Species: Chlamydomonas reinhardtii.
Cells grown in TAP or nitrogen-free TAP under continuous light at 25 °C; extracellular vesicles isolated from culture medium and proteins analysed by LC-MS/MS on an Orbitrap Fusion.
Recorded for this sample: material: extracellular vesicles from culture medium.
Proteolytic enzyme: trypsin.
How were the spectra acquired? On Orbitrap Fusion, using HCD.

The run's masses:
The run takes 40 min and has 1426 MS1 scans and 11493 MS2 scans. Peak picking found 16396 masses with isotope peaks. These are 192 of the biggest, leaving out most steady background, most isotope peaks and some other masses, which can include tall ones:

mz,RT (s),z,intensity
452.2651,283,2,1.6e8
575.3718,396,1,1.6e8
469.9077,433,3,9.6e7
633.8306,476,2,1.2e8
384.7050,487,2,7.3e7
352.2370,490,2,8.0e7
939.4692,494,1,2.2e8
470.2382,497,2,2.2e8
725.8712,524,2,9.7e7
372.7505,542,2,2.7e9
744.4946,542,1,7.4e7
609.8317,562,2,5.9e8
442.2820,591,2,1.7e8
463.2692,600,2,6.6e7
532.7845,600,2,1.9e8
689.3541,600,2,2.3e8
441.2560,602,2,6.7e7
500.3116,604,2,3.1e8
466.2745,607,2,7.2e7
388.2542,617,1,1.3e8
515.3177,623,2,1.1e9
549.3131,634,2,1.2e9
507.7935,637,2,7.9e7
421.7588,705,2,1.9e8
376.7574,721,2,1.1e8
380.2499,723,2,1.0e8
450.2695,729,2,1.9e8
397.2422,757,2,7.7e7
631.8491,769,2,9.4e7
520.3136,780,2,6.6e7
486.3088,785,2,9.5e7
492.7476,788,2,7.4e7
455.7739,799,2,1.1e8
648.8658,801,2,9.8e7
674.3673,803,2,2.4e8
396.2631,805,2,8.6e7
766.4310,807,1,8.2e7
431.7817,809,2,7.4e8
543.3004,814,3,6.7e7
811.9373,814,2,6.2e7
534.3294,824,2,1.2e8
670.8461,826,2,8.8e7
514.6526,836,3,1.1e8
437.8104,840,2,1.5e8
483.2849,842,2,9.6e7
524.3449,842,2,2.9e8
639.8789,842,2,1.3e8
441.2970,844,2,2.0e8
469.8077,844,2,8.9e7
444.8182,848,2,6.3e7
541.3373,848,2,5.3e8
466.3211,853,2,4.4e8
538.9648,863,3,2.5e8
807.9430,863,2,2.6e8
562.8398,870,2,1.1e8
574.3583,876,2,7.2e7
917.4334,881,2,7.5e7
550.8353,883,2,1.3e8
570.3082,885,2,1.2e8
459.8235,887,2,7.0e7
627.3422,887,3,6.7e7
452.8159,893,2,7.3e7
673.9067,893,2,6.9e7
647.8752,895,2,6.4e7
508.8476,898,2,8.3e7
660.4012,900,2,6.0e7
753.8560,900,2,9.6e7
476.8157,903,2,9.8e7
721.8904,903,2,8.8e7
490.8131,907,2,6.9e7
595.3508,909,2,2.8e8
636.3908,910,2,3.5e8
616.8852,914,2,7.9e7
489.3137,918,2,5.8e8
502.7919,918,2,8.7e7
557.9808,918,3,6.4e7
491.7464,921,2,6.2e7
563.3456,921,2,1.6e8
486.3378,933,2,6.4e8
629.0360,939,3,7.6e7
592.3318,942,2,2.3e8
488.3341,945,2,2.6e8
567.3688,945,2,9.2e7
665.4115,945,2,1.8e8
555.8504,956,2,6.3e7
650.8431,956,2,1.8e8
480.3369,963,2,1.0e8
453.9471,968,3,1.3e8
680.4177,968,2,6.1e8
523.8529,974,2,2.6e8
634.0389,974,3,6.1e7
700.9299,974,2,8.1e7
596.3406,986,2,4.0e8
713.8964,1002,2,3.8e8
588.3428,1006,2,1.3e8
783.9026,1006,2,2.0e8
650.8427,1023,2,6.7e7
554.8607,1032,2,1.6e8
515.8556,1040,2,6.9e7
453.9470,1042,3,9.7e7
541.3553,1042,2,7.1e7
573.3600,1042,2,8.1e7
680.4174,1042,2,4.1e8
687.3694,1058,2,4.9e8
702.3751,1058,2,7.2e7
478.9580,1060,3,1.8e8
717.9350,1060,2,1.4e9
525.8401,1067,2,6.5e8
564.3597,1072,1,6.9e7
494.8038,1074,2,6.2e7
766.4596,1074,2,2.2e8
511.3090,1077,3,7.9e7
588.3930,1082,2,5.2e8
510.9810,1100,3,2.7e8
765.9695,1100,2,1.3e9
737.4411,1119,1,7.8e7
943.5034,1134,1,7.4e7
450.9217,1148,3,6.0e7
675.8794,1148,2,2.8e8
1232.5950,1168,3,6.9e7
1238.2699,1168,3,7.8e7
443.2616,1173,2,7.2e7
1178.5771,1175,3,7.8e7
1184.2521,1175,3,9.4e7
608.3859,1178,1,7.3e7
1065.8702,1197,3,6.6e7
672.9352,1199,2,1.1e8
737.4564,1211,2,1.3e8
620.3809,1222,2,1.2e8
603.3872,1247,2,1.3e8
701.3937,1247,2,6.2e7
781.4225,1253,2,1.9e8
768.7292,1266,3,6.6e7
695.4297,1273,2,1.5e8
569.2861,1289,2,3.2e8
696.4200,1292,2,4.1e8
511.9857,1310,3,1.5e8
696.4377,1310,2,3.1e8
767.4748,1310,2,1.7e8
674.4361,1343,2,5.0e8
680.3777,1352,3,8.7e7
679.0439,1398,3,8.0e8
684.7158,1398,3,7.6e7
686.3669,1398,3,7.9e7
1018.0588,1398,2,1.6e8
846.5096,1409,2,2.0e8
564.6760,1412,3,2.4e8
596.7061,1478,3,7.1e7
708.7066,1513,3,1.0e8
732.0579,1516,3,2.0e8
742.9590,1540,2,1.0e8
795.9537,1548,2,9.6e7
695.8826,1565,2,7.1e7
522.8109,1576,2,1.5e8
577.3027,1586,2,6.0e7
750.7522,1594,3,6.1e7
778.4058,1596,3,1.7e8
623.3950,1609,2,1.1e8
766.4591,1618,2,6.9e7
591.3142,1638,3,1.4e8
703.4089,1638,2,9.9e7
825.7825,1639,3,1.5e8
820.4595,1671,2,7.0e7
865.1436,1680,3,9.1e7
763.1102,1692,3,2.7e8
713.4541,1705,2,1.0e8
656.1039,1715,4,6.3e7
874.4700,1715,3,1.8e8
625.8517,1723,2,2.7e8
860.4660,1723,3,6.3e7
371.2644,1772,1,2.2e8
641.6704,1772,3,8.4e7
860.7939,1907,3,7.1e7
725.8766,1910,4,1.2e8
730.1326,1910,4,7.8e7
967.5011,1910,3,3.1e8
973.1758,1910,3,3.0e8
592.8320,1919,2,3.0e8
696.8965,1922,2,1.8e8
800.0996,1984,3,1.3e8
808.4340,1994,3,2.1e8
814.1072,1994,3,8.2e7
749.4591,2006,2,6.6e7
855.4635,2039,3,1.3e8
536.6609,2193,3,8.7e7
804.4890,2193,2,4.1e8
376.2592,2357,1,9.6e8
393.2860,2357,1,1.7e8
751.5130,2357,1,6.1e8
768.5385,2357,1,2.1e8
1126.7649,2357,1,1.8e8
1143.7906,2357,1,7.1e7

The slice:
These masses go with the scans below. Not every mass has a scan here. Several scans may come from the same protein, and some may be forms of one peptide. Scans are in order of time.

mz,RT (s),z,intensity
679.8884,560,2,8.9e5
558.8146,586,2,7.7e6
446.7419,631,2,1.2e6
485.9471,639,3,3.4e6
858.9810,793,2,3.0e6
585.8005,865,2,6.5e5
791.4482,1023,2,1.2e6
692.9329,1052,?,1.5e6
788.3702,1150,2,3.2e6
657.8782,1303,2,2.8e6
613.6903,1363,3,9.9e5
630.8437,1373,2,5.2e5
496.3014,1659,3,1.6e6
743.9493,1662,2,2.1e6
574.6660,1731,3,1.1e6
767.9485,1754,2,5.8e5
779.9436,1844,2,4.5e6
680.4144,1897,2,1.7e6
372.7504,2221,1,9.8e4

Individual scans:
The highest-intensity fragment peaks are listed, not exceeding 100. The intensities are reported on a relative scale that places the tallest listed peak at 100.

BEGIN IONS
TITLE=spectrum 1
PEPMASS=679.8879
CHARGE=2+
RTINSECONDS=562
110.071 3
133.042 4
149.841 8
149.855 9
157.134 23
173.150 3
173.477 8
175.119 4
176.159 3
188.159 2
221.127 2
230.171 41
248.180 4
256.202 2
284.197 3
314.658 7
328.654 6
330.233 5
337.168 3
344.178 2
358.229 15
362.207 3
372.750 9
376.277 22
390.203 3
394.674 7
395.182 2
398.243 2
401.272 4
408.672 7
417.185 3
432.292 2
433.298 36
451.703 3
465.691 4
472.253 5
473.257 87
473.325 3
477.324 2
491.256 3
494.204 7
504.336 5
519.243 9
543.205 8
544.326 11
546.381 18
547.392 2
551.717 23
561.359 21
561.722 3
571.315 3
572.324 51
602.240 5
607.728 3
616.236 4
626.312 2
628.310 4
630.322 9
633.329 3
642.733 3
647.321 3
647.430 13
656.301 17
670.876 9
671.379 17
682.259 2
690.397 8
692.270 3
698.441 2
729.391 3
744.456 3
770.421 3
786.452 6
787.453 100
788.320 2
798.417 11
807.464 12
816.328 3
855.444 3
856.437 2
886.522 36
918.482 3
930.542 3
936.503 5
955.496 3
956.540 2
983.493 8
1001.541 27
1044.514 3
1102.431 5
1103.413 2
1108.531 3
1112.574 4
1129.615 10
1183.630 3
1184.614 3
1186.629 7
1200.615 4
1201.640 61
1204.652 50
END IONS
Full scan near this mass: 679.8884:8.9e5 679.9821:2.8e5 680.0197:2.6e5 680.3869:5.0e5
What each peak is: y1 +K(+229.16) 376.277, y2 +Q 504.336, y3 +G 561.359, y4 +E 690.397, y5 +P 787.453, y6 +V 886.522, y7 +D 1001.541, b1 +(+229.16)-Q 358.229, b2 +D 473.257, b3 +V 572.324, b5 +PE 798.417, b6 +G 855.444, b7 +Q 983.493, y5-17 770.421, a1 330.233, a3 544.326, precursor-18^2+ 670.876, precursor-17^2+ 671.379, whole tag 230.171
ID: (+229.16)-QDVPEGQK(+229.16) - confident

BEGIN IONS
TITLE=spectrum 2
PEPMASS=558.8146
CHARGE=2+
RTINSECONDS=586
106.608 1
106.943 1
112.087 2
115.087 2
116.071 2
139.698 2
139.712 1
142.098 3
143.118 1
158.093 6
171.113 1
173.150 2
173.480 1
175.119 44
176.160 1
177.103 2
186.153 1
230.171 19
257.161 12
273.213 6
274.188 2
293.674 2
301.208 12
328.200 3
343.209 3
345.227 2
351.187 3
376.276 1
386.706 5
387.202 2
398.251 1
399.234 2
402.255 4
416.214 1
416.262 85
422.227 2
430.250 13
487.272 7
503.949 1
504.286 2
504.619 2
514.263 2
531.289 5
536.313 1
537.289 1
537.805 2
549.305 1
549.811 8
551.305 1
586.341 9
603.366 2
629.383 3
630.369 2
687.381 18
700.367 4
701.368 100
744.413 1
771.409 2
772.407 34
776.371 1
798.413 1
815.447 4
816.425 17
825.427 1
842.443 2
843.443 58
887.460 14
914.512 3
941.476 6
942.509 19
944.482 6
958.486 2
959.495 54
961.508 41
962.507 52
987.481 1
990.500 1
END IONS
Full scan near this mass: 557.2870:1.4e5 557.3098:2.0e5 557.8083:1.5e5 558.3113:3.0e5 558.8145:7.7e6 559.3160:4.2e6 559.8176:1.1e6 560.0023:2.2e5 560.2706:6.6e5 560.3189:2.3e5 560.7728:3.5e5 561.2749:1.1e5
What each peak is: y1 +R 175.119, y2 +V 274.188, y3 +A 345.227, y4 +A 416.262, y5 +D 531.289, y7 +GV 687.381, y8 +E 816.425, b1 +(+229.16)-A 301.208, b2 +E 430.250, b3 +G 487.272, b4 +V 586.341, b5 +D 701.368, b6 +A 772.407, b7 +A 843.443, b8 +V 942.509, y1-17 158.093, y2-17 257.161, y3-17 328.200, y4-18 398.251, y4-17 399.234, y5-17 514.263, y8-18 798.413, b7-18 825.427, a1 273.213, a2 402.255, a6 744.413, a7 815.447, a8 914.512, precursor-18^2+ 549.811, internal AV-28 143.118, internal AV 171.113, immonium R-17 112.087, whole tag 230.171
ID: (+229.16)-AEGVDAAVR - confident

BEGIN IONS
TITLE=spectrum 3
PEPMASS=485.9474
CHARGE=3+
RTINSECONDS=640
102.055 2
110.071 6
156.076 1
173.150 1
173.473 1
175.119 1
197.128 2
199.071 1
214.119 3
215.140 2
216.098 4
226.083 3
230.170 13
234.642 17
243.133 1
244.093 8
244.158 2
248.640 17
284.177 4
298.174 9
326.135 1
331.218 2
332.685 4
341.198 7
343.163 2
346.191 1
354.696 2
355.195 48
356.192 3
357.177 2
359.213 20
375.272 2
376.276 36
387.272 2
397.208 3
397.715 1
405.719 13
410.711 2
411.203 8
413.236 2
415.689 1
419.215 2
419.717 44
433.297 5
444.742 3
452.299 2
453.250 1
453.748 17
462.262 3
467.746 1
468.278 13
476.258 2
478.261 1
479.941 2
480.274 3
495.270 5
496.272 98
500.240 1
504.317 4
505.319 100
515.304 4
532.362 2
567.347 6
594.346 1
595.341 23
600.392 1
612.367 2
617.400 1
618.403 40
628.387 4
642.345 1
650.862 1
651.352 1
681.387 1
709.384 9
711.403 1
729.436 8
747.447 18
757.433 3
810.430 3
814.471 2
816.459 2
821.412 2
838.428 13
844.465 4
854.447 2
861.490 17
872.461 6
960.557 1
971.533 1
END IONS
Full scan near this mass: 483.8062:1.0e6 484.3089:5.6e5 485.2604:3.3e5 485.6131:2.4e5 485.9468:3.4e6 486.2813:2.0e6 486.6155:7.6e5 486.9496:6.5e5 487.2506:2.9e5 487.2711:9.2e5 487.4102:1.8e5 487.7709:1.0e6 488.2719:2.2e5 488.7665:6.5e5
What each peak is: y1 +K(+229.16) 376.276, y2 +E 505.319, y3 +I 618.403, y4 +E 747.447, y5 +N 861.490, y6 +V 960.557, b1 +(+229.16)-E 359.213, b2 +H 496.272, b2^2+ 248.640, b3 +V 595.341, b3^2+ 298.174, b4 +N 709.384, b4^2+ 355.195, b5 +E 838.428, b5^2+ 419.717, b6^2+ +I 476.258, y2-18^2+ 244.158, y3-18 600.392, y4-18 729.436, y5-17 844.465, b2-18 478.261, b4-18^2+ 346.191, b5-18^2+ 410.711, b5-17^2+ 411.203, b6-17^2+ 467.746, a1 331.218, a2 468.278, a3 567.347, a4 681.387, a5 810.430, precursor-18^3+ 479.941, precursor-17^3+ 480.274, internal VN 214.119, internal EI-28 215.140, internal NE-28 216.098, internal NE-18 226.083, internal EI 243.133, internal NE 244.093, internal VNE 343.163, internal NEI 357.177, immonium E 102.055, immonium H 110.071, whole tag 230.170
ID: (+229.16)-EHVNEIEK(+229.16) - confident

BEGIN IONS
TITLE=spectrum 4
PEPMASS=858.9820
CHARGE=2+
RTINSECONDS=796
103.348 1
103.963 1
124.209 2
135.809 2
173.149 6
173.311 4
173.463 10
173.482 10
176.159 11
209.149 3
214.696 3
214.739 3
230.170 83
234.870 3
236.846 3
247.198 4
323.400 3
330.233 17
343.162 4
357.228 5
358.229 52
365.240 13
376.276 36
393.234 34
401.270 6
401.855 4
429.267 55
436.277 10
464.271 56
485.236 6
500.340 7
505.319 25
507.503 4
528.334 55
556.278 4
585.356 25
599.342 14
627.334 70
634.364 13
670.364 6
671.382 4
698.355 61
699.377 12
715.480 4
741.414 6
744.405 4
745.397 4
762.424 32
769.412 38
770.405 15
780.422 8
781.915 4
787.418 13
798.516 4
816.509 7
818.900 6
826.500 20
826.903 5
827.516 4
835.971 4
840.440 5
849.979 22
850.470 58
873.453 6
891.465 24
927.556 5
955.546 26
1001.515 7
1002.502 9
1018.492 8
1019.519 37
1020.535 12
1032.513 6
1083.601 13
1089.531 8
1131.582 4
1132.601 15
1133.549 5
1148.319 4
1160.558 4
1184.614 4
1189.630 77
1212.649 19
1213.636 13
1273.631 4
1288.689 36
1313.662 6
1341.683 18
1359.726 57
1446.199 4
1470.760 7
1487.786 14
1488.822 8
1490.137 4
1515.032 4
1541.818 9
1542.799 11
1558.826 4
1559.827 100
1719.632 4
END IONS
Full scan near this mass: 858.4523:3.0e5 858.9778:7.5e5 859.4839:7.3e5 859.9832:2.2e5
What each peak is: y1 +K(+229.16) 376.276, y2 +E 505.319, y3 +E 634.364, y4 +Q 762.424, y5 +E 891.465, y6 +Q 1019.519, y7 +L 1132.601, y8 +G 1189.630, y9 +V 1288.689, y10 +A 1359.726, b1 +(+229.16)-Q 358.229, b2 +A 429.267, b3 +V 528.334, b4 +G 585.356, b6 +LQ 826.500, b7 +E 955.546, b8 +Q 1083.601, b9 +E 1212.649, b10 +E 1341.683, y4-18 744.405, y4-17 745.397, y5-18 873.453, y6-18 1001.515, y6-17 1002.502, a1 330.233, a2 401.270, a3 500.340, precursor-18^2+ 849.979, precursor-17^2+ 850.470, whole tag 230.170
ID: (+229.16)-QAVGLQEQEEK(+229.16) - confident

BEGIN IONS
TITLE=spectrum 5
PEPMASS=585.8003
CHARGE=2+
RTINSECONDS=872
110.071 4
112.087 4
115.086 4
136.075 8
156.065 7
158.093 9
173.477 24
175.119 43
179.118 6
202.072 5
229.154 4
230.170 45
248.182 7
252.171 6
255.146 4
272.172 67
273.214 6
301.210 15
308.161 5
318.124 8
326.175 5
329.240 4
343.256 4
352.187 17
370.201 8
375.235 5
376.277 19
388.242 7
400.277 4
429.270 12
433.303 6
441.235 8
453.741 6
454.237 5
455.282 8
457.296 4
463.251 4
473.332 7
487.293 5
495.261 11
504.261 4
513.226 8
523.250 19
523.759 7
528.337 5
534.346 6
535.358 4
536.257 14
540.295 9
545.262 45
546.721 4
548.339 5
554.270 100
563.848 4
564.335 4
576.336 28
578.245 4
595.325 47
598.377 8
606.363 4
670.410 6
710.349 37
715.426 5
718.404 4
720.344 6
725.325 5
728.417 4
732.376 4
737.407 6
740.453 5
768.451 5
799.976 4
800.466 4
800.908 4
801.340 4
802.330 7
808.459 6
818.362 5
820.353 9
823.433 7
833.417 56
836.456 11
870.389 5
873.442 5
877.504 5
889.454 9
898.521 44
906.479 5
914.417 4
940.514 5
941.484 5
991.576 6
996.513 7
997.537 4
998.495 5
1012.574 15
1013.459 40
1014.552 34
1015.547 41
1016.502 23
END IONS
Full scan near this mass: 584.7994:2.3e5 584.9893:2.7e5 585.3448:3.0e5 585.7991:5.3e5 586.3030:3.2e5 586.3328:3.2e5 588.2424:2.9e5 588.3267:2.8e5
What each peak is: y1 +R 175.119, y6 870.389, b1 +(+229.16)-A 301.210, b2 +Q 429.270, b3 +F 576.336, b5 +PY 836.456, y1-17 158.093, y2-17 318.124, y4-17 578.245, a1 273.214, a3 548.339, a5 808.459, immonium R-17 112.087, immonium Y 136.075, whole tag 230.170
ID: (+229.16)-AQFPYC(+57.02)R - doubtful

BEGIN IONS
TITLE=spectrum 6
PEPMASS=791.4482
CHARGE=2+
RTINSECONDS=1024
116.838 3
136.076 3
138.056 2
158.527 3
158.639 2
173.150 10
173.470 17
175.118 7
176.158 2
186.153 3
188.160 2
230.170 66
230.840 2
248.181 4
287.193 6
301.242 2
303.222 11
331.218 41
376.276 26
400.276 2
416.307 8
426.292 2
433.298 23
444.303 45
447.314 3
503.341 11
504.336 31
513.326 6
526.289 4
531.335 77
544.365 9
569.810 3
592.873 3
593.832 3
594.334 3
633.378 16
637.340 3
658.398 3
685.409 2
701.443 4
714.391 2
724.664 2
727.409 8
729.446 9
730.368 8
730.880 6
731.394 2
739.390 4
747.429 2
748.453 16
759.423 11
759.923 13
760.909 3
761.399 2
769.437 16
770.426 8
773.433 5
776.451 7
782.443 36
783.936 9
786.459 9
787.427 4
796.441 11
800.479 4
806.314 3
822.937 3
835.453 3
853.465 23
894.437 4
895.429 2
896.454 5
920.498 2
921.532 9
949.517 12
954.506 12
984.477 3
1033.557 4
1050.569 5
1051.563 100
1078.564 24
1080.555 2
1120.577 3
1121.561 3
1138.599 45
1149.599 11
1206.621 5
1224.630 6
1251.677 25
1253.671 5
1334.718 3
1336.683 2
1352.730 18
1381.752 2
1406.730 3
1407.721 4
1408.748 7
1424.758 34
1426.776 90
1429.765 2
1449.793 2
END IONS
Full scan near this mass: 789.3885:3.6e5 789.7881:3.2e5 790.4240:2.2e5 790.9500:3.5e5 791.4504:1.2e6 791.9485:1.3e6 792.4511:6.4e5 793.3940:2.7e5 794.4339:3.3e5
What each peak is: y1 +K(+229.16) 376.276, y2 +G 433.298, y3 +A 504.336, y4 +E 633.378, y5 +Y 796.441, y6 +G 853.465, y7 +T 954.506, y8 +P 1051.563, y8^2+ 526.289, y9 +S 1138.599, y9^2+ 569.810, y10 +L 1251.677, b1 +(+229.16)-T 331.218, b2 +L 444.303, b3 +S 531.335, b6 +PTG 786.459, b7 +Y 949.517, b8 +E 1078.564, b9 +A 1149.599, b10 +G 1206.621, y6-18 835.453, y8-18 1033.557, y9-18 1120.577, y9-17 1121.561, b2-18 426.292, b3-18 513.326, a1 303.222, a2 416.307, a3 503.341, a7 921.532, a8 1050.569, precursor-18^2+ 782.443, immonium Y 136.076, whole tag 230.170
ID: (+229.16)-TLSPTGYEAGK(+229.16) - confident

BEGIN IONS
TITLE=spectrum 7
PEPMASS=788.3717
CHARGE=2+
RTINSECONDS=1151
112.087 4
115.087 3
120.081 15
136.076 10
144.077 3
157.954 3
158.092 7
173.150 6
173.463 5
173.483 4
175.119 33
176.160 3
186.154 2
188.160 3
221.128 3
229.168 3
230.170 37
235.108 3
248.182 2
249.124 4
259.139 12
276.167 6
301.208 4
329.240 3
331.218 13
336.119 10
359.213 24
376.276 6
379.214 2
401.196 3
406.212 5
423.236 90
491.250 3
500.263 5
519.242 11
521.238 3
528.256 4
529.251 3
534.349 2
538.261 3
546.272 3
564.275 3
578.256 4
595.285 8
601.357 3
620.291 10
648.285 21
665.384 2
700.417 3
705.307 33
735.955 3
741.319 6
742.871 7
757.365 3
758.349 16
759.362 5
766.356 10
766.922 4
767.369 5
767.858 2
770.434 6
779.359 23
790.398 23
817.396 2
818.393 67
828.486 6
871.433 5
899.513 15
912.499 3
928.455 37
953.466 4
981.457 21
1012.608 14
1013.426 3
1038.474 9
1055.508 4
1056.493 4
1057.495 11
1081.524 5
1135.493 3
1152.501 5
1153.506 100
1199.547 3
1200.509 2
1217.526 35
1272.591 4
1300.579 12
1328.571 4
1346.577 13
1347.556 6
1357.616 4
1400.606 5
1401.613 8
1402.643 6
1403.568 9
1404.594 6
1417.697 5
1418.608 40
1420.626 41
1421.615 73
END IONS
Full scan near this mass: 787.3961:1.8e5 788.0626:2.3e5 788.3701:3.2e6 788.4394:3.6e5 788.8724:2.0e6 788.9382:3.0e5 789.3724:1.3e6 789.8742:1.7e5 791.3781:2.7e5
What each peak is: y1 +R 175.119, y2 +T 276.167, y3 +F 423.236, y4 +D 538.261, y5 +G 595.285, y6 +Y 758.349, y7 +I 871.433, y8 +G 928.455, y9 +E 1057.495, y9^2+ 529.251, y10 +C(+57.02) 1217.526, b1 +(+229.16)-E 359.213, b2 +C(+57.02) 519.242, b3 +E 648.285, b4 +G 705.307, b5 +I 818.393, b6 +Y 981.457, b7 +G 1038.474, b8 +D 1153.506, b9 +F 1300.579, b10 +T 1401.613, y1-17 158.092, y2-17 259.139, y3-17 406.212, y4-17 521.238, y5-17 578.256, y6-17 741.319, y10-17 1200.509, b8-18 1135.493, a1 331.218, a2 491.250, a3 620.291, a5 790.398, a6 953.466, precursor-18^2+ 779.359, internal FT-28 221.128, internal FT 249.124, internal YGD 336.119, immonium R-17 112.087, immonium F 120.081, immonium Y 136.076, whole tag 230.170
ID: (+229.16)-EC(+57.02)EGIYGDFTR - confident

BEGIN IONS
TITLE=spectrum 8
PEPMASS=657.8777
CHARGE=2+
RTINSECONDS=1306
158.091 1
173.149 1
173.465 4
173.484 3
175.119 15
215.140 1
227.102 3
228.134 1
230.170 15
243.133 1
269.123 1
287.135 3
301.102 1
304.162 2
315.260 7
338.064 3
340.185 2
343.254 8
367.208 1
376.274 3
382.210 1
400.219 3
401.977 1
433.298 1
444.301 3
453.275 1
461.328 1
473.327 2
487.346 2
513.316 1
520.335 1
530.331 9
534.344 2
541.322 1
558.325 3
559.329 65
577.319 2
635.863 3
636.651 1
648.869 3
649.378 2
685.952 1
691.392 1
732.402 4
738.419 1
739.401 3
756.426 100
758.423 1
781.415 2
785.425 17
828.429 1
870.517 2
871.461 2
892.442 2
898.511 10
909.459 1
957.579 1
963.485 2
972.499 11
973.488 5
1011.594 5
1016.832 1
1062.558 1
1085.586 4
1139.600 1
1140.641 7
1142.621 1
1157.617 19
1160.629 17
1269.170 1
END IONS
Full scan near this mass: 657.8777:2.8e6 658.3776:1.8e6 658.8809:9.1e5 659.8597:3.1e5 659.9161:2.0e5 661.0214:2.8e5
What each peak is: y1 +R 175.119, y2 +E 304.162, y4 +IL 530.331, y6 +PE 756.426, y7 +D 871.461, y8 +T 972.499, b1 +(+229.16)-I 343.254, b2 +T 444.301, b3 +D 559.329, b5 +PE 785.425, b6 +I 898.511, b7 +L 1011.594, b8 +E 1140.641, y1-17 158.091, y2-17 287.135, y3-17 400.219, y6-18 738.419, y6-17 739.401, b3-18 541.322, a1 315.260, a6 870.517, precursor-18^2+ 648.869, internal EI-28 215.140, internal PE 227.102, internal EI 243.133, internal PEI 340.185, whole tag 230.170
ID: (+229.16)-ITDPEILER - confident

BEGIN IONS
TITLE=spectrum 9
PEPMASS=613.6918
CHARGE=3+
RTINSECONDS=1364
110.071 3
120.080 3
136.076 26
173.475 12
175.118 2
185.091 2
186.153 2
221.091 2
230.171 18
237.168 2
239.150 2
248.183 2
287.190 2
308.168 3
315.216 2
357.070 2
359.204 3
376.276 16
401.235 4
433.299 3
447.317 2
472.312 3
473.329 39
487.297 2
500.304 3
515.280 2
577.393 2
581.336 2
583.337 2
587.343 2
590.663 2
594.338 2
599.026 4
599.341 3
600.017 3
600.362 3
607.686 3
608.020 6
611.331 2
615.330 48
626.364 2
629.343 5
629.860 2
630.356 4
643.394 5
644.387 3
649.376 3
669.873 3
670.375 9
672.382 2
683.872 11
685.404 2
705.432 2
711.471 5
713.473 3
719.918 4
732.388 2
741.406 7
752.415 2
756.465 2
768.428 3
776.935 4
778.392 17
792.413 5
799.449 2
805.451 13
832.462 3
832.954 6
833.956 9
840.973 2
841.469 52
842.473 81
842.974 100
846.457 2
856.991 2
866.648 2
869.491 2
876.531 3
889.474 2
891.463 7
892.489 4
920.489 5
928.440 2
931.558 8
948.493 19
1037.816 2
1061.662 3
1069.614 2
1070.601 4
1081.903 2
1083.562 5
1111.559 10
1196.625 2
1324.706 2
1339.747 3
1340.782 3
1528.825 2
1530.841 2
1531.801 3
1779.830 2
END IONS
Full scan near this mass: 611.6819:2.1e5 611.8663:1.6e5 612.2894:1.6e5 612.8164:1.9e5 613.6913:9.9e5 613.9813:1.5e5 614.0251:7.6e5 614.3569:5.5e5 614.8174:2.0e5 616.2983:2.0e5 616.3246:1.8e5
What each peak is: y1 +K(+229.16) 376.276, y2 +P 473.329, y2^2+ 237.168, y3^2+ +R 315.216, y7 1061.662, y9 +DY 1339.747, y9^2+ 670.375, y10^2+ +V 719.918, y11^2+ +N 776.935, b1 +(+229.16)-G 287.190, b2 +N 401.235, b3 +V 500.304, b4 +D 615.330, b5 +Y 778.392, b6 +L 891.463, b7 +G 948.493, b8 +Y 1111.559, b10^2+ +VR 683.872, b11^2+ +P 732.388, y4-17 711.471, y6-17 931.558, y11-17^2+ 768.428, a3 472.312, a8 1083.562, precursor-18^3+ 607.686, precursor-17^3+ 608.020, immonium Y 136.076, whole tag 230.171
ID: (+229.16)-GNVDYLGYVRPK(+229.16) - confident

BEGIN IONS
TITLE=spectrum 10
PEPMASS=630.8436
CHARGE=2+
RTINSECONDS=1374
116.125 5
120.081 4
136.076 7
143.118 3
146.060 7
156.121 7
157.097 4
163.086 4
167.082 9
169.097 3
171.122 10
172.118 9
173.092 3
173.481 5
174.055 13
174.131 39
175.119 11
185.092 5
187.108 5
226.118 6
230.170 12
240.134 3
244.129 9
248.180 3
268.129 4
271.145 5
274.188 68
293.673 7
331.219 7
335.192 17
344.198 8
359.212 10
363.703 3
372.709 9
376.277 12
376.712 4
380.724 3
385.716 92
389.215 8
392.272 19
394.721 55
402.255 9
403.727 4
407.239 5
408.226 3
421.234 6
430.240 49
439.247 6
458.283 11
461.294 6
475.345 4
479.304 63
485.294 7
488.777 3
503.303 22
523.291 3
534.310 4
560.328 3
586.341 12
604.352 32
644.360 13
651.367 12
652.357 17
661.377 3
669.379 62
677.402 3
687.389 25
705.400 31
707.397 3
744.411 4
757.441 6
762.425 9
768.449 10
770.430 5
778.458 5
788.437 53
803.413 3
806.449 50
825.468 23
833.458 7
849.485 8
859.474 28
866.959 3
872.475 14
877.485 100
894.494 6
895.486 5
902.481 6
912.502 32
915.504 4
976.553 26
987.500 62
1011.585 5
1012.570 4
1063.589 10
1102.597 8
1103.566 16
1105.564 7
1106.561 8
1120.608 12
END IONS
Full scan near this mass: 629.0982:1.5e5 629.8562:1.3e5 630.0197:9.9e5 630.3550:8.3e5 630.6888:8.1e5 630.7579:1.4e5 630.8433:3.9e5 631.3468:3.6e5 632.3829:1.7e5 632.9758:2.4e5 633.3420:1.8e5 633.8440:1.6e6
What each peak is: y1 +R 175.119, y2 +V 274.188, y3 +D 389.215, y6 +WID 803.413, y7 +V 902.481, b1 +(+229.16)-E 359.212, b2 +V 458.283, b3 +W 644.360, b4 +I 757.441, b5 +D 872.475, b6 +D 987.500, a1 331.219, whole tag 230.170
ID: (+229.16)-EVWIDDVR - leaning

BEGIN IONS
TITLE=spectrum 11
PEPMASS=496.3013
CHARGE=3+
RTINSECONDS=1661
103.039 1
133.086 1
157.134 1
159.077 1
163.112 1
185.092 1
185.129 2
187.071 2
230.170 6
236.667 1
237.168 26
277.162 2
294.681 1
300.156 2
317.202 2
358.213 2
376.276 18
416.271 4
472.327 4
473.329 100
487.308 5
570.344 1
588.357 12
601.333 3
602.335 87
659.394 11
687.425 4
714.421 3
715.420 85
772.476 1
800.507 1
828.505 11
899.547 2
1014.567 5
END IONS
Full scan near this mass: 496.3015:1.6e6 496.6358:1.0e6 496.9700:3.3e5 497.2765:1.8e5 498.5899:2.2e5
What each peak is: y1 +K(+229.16) 376.276, y2 +P 473.329, y2^2+ 237.168, y3 +D 588.357, y3^2+ 294.681, y4 +A 659.394, y5 +L 772.476, b1 +(+229.16)-S 317.202, b2 +V 416.271, b3 +A 487.308, b4 +D 602.335, b5 +L 715.420, b6 +L 828.505, b7 +A 899.547, b8 +D 1014.567, y3-18 570.344, a5 687.425, a6 800.507, internal LA-28 157.134, internal AD-28 159.077, internal LA 185.129, internal AD 187.071, internal ADL 300.156, whole tag 230.170
ID: (+229.16)-SVADLLADPK(+229.16) - confident

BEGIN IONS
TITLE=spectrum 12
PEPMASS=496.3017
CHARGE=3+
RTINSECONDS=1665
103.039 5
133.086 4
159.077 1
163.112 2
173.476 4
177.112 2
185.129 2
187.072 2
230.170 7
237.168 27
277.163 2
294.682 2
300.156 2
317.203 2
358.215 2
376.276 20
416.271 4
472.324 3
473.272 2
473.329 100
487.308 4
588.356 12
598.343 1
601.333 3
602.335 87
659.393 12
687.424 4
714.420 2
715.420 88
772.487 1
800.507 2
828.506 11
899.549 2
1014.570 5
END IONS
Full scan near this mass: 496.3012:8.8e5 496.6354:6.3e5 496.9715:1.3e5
The same precursor as scan 11 and at about the same time. Shared peaks include scan 11's b7, b8, y1, y2, y2^2+, y3, y3^2+ and y4.
What each peak is: y1 +K(+229.16) 376.276, y2 +P 473.329, y2^2+ 237.168, y3 +D 588.356, y3^2+ 294.682, y4 +A 659.393, b1 +(+229.16)-S 317.203, b2 +V 416.271, b3 +A 487.308, b4 +D 602.335, b5 +L 715.420, b6 +L 828.506, b7 +A 899.549, b8 +D 1014.570, a5 687.424, a6 800.507, internal AD-28 159.077, internal LA 185.129, internal AD 187.072, internal ADL 300.156, whole tag 230.170
ID: (+229.16)-SVADLLADPK(+229.16) - confident

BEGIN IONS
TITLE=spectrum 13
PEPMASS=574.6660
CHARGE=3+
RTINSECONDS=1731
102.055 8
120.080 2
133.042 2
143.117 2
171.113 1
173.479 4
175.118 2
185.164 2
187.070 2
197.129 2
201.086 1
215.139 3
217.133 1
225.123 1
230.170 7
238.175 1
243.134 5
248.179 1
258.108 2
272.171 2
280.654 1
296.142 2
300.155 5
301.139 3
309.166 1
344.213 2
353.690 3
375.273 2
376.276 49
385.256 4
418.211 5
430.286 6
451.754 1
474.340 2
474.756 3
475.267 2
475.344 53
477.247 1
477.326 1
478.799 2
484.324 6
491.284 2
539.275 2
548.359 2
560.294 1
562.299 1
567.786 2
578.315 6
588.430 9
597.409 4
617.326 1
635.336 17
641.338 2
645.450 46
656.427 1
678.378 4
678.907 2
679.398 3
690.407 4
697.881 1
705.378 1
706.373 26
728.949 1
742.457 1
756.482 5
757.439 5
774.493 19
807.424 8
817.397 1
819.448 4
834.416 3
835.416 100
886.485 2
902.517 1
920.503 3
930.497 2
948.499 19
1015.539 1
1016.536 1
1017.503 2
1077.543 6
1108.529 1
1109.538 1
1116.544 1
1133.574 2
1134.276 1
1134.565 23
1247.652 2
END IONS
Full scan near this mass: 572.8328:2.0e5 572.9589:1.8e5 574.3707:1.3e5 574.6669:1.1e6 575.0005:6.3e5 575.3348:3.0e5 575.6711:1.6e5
What each peak is: y1 +K(+229.16) 376.276, y2 +V 475.344, y2^2+ 238.175, y3 +L 588.430, y4 +G 645.450, y5 +E 774.493, b1 +(+229.16)-N 344.213, b2 +F 491.284, b3 +S 578.315, b4 +G 635.336, b5 +A 706.373, b6 +E 835.416, b7 +I 948.499, b8 +E 1077.543, b9 +G 1134.565, b10 +L 1247.652, y5-18 756.482, b4-18 617.326, b7-18 930.497, b9-18 1116.544, a5 678.378, a6 807.424, a7 920.503, internal GL-28 143.117, internal GL 171.113, internal EG 187.070, internal AE 201.086, internal EI-28 215.139, internal EI-18 225.123, internal EI 243.134, internal GAE 258.108, internal IEG 300.155, immonium E 102.055, immonium F 120.080, whole tag 230.170
ID: (+229.16)-NFSGAEIEGLVK(+229.16) - confident

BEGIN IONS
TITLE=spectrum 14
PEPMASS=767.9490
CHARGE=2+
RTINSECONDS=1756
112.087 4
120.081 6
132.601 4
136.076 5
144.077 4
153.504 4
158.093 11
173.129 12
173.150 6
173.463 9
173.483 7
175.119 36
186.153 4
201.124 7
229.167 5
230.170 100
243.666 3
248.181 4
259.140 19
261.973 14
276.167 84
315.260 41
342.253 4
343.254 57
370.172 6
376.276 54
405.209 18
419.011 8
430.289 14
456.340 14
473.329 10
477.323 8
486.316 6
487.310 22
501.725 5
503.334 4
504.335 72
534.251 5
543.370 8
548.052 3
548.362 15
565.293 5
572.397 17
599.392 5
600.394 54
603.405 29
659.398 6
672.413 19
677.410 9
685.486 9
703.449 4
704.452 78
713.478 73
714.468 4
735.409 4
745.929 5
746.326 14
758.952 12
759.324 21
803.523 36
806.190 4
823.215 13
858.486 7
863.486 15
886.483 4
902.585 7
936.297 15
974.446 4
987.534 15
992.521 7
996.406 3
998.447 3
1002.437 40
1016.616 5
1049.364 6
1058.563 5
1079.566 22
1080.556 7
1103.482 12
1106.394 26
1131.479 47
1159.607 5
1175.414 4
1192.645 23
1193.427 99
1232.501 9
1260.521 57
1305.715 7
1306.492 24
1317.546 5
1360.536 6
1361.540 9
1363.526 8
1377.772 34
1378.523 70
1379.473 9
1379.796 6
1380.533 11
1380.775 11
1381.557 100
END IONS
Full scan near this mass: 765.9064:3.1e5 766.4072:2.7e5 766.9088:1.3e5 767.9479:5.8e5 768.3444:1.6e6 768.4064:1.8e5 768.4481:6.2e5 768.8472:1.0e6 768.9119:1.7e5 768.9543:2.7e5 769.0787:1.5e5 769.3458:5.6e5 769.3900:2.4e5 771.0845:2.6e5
What each peak is: y1 +K(+229.16) 376.276, y2 +T 477.323, y3 +A 548.362, y4 +E 677.410, y5 +W 863.486, y6 +E 992.521, y7 +S 1079.566, y8 +L 1192.645, b1 +(+229.16)-L 343.254, b2 +L 456.340, b3 +S 543.370, b4 +E 672.413, b5 +W 858.486, b6 +E 987.534, b7 +A 1058.563, b8 +T 1159.607, y4-18 659.398, a1 315.260, precursor-18^2+ 758.952, whole tag 230.170
ID: (+229.16)-LLSEWEATK(+229.16) - confident

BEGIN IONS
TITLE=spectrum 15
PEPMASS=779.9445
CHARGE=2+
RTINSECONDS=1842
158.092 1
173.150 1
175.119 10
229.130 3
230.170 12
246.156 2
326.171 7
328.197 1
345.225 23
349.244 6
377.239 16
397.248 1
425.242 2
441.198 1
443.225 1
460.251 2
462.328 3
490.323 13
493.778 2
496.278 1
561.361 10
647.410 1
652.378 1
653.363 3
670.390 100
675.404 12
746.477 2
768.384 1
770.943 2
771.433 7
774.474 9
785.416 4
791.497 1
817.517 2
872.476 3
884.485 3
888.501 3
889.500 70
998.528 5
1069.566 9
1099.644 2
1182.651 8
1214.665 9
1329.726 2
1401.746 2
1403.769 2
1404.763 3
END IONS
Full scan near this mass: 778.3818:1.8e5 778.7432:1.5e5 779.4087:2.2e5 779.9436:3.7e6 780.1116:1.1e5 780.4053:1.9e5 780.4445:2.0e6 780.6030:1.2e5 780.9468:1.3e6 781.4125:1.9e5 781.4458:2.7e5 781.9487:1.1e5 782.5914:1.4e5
What each peak is: y1 +R 175.119, y2 +A 246.156, y3 +V 345.225, y4 +D 460.251, y6 +PI 670.390, y7 +D 785.416, y8 +V 884.485, y9 +N 998.528, y10 +A 1069.566, y11 +L 1182.651, b1 +(+229.16)-F 377.239, b2 +L 490.323, b3 +A 561.361, b4 +N 675.404, b5 +V 774.474, b6 +D 889.500, b8 +PI 1099.644, b9 +D 1214.665, y1-17 158.092, y2-17 229.130, y3-17 328.197, y4-17 443.225, y6-18 652.378, y6-17 653.363, y7-17 768.384, b6-17 872.476, a1 349.244, a2 462.328, a4 647.410, a5 746.477, precursor-18^2+ 770.943, precursor-17^2+ 771.433, internal DPI 326.171, internal VDPI 425.242, internal DPID 441.198, internal PIDVA 496.278, whole tag 230.170
ID: (+229.16)-FLANVDPIDVAR - confident

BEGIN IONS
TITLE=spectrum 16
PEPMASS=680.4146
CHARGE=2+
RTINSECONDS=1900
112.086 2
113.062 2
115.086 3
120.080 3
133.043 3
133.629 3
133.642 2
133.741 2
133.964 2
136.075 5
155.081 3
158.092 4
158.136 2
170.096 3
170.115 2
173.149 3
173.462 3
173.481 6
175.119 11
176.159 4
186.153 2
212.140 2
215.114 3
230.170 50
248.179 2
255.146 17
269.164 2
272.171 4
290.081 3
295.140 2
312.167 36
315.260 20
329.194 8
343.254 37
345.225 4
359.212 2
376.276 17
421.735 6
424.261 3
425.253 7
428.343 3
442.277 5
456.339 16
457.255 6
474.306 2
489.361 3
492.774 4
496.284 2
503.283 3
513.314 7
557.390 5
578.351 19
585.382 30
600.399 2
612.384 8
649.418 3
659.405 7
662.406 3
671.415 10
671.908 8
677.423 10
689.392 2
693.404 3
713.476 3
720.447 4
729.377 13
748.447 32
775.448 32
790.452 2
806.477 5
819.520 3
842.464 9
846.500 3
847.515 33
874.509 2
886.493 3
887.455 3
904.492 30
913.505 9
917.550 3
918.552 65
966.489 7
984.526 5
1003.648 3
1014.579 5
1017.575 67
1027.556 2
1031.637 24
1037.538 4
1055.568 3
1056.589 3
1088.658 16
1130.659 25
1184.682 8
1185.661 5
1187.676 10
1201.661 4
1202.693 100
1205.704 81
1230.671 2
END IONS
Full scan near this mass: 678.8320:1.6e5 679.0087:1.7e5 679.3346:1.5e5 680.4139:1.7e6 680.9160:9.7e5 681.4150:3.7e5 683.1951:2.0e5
What each peak is: y1 +R 175.119, y2 +P 272.171, y3 +G 329.194, y4 +I 442.277, y5 +A 513.314, y6 +V 612.384, y7 +Y 775.448, y8 +E 904.492, y9 +L 1017.575, b1 +(+229.16)-L 343.254, b2 +L 456.339, b3 +E 585.382, b4 +Y 748.447, b5 +V 847.515, b6 +A 918.552, b7 +I 1031.637, b8 +G 1088.658, y1-17 158.092, y2-17 255.146, y3-17 312.167, y4-17 425.253, y5-17 496.284, y8-17 887.455, a1 315.260, a2 428.343, a3 557.390, a4 720.447, a5 819.520, precursor-18^2+ 671.415, precursor-17^2+ 671.908, internal GP 155.081, immonium R-17 112.086, immonium Y 136.075, whole tag 230.170
ID: (+229.16)-LLEYVAIGPR - confident

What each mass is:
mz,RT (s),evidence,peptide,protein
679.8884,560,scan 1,(+229.16)-QDVPEGQK(+229.16),Vesicle-fusing ATPase (A8I175)
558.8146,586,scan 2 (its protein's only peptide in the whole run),(+229.16)-AEGVDAAVR,LciC (rests on one peptide)
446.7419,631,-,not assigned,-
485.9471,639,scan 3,(+229.16)-EHVNEIEK(+229.16),Glucose-6-phosphate isomerase (A8IE23)
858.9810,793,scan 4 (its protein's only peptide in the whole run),(+229.16)-QAVGLQEQEEK(+229.16),Vesicle transport protein (A8IYH0) (rests on one peptide)
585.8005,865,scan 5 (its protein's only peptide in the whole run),(+229.16)-AQFPYC(+57.02)R (only a guess),"Pherophorin domain-containing protein (A0A2K3CT35), if the peptide is right (rests on one peptide)"
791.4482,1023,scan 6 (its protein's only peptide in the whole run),(+229.16)-TLSPTGYEAGK(+229.16),IFT46 (rests on one peptide)
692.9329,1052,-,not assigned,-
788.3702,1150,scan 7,(+229.16)-EC(+57.02)EGIYGDFTR,Glucose-6-phosphate isomerase (A8IE23)
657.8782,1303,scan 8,(+229.16)-ITDPEILER,5-oxoprolinase (A0A2K3DJF9)
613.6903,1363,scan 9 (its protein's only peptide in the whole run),(+229.16)-GNVDYLGYVRPK(+229.16),EndoU domain-containing protein (A8IUR4) (rests on one peptide)
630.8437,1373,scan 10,(+229.16)-EVWIDDVR (uncertain),"5-oxoprolinase (A0A2K3DJF9), if the peptide is right"
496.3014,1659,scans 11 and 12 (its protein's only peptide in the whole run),(+229.16)-SVADLLADPK(+229.16),Alanine--tRNA ligase (A0A2K3E3Y9) (rests on one peptide)
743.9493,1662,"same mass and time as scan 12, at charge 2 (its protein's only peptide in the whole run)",(+229.16)-SVADLLADPK(+229.16),Alanine--tRNA ligase (A0A2K3E3Y9) (rests on one peptide)
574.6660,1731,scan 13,(+229.16)-NFSGAEIEGLVK(+229.16),Vesicle-fusing ATPase (A8I175)
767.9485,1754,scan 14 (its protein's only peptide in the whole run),(+229.16)-LLSEWEATK(+229.16),DNA topoisomerase I (A0A2K3DXL6) (rests on one peptide)
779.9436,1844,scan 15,(+229.16)-FLANVDPIDVAR,Glucose-6-phosphate isomerase (A8IE23)
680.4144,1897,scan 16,(+229.16)-LLEYVAIGPR,Vesicle-fusing ATPase (A8I175)
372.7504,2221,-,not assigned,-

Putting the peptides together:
- Scans 1, 13 and 16: 3 peptides of Vesicle-fusing ATPase (CHLRE_10g461250v5, A8I175). These scans cover residues 417-428, 587-596 and 698-705 of its 719 residues.
- Scans 3, 7 and 15: 3 peptides of Glucose-6-phosphate isomerase (CHLRE_03g175400v5, A8IE23). These scans cover residues 86-93, 112-122 and 253-264 of its 646 residues.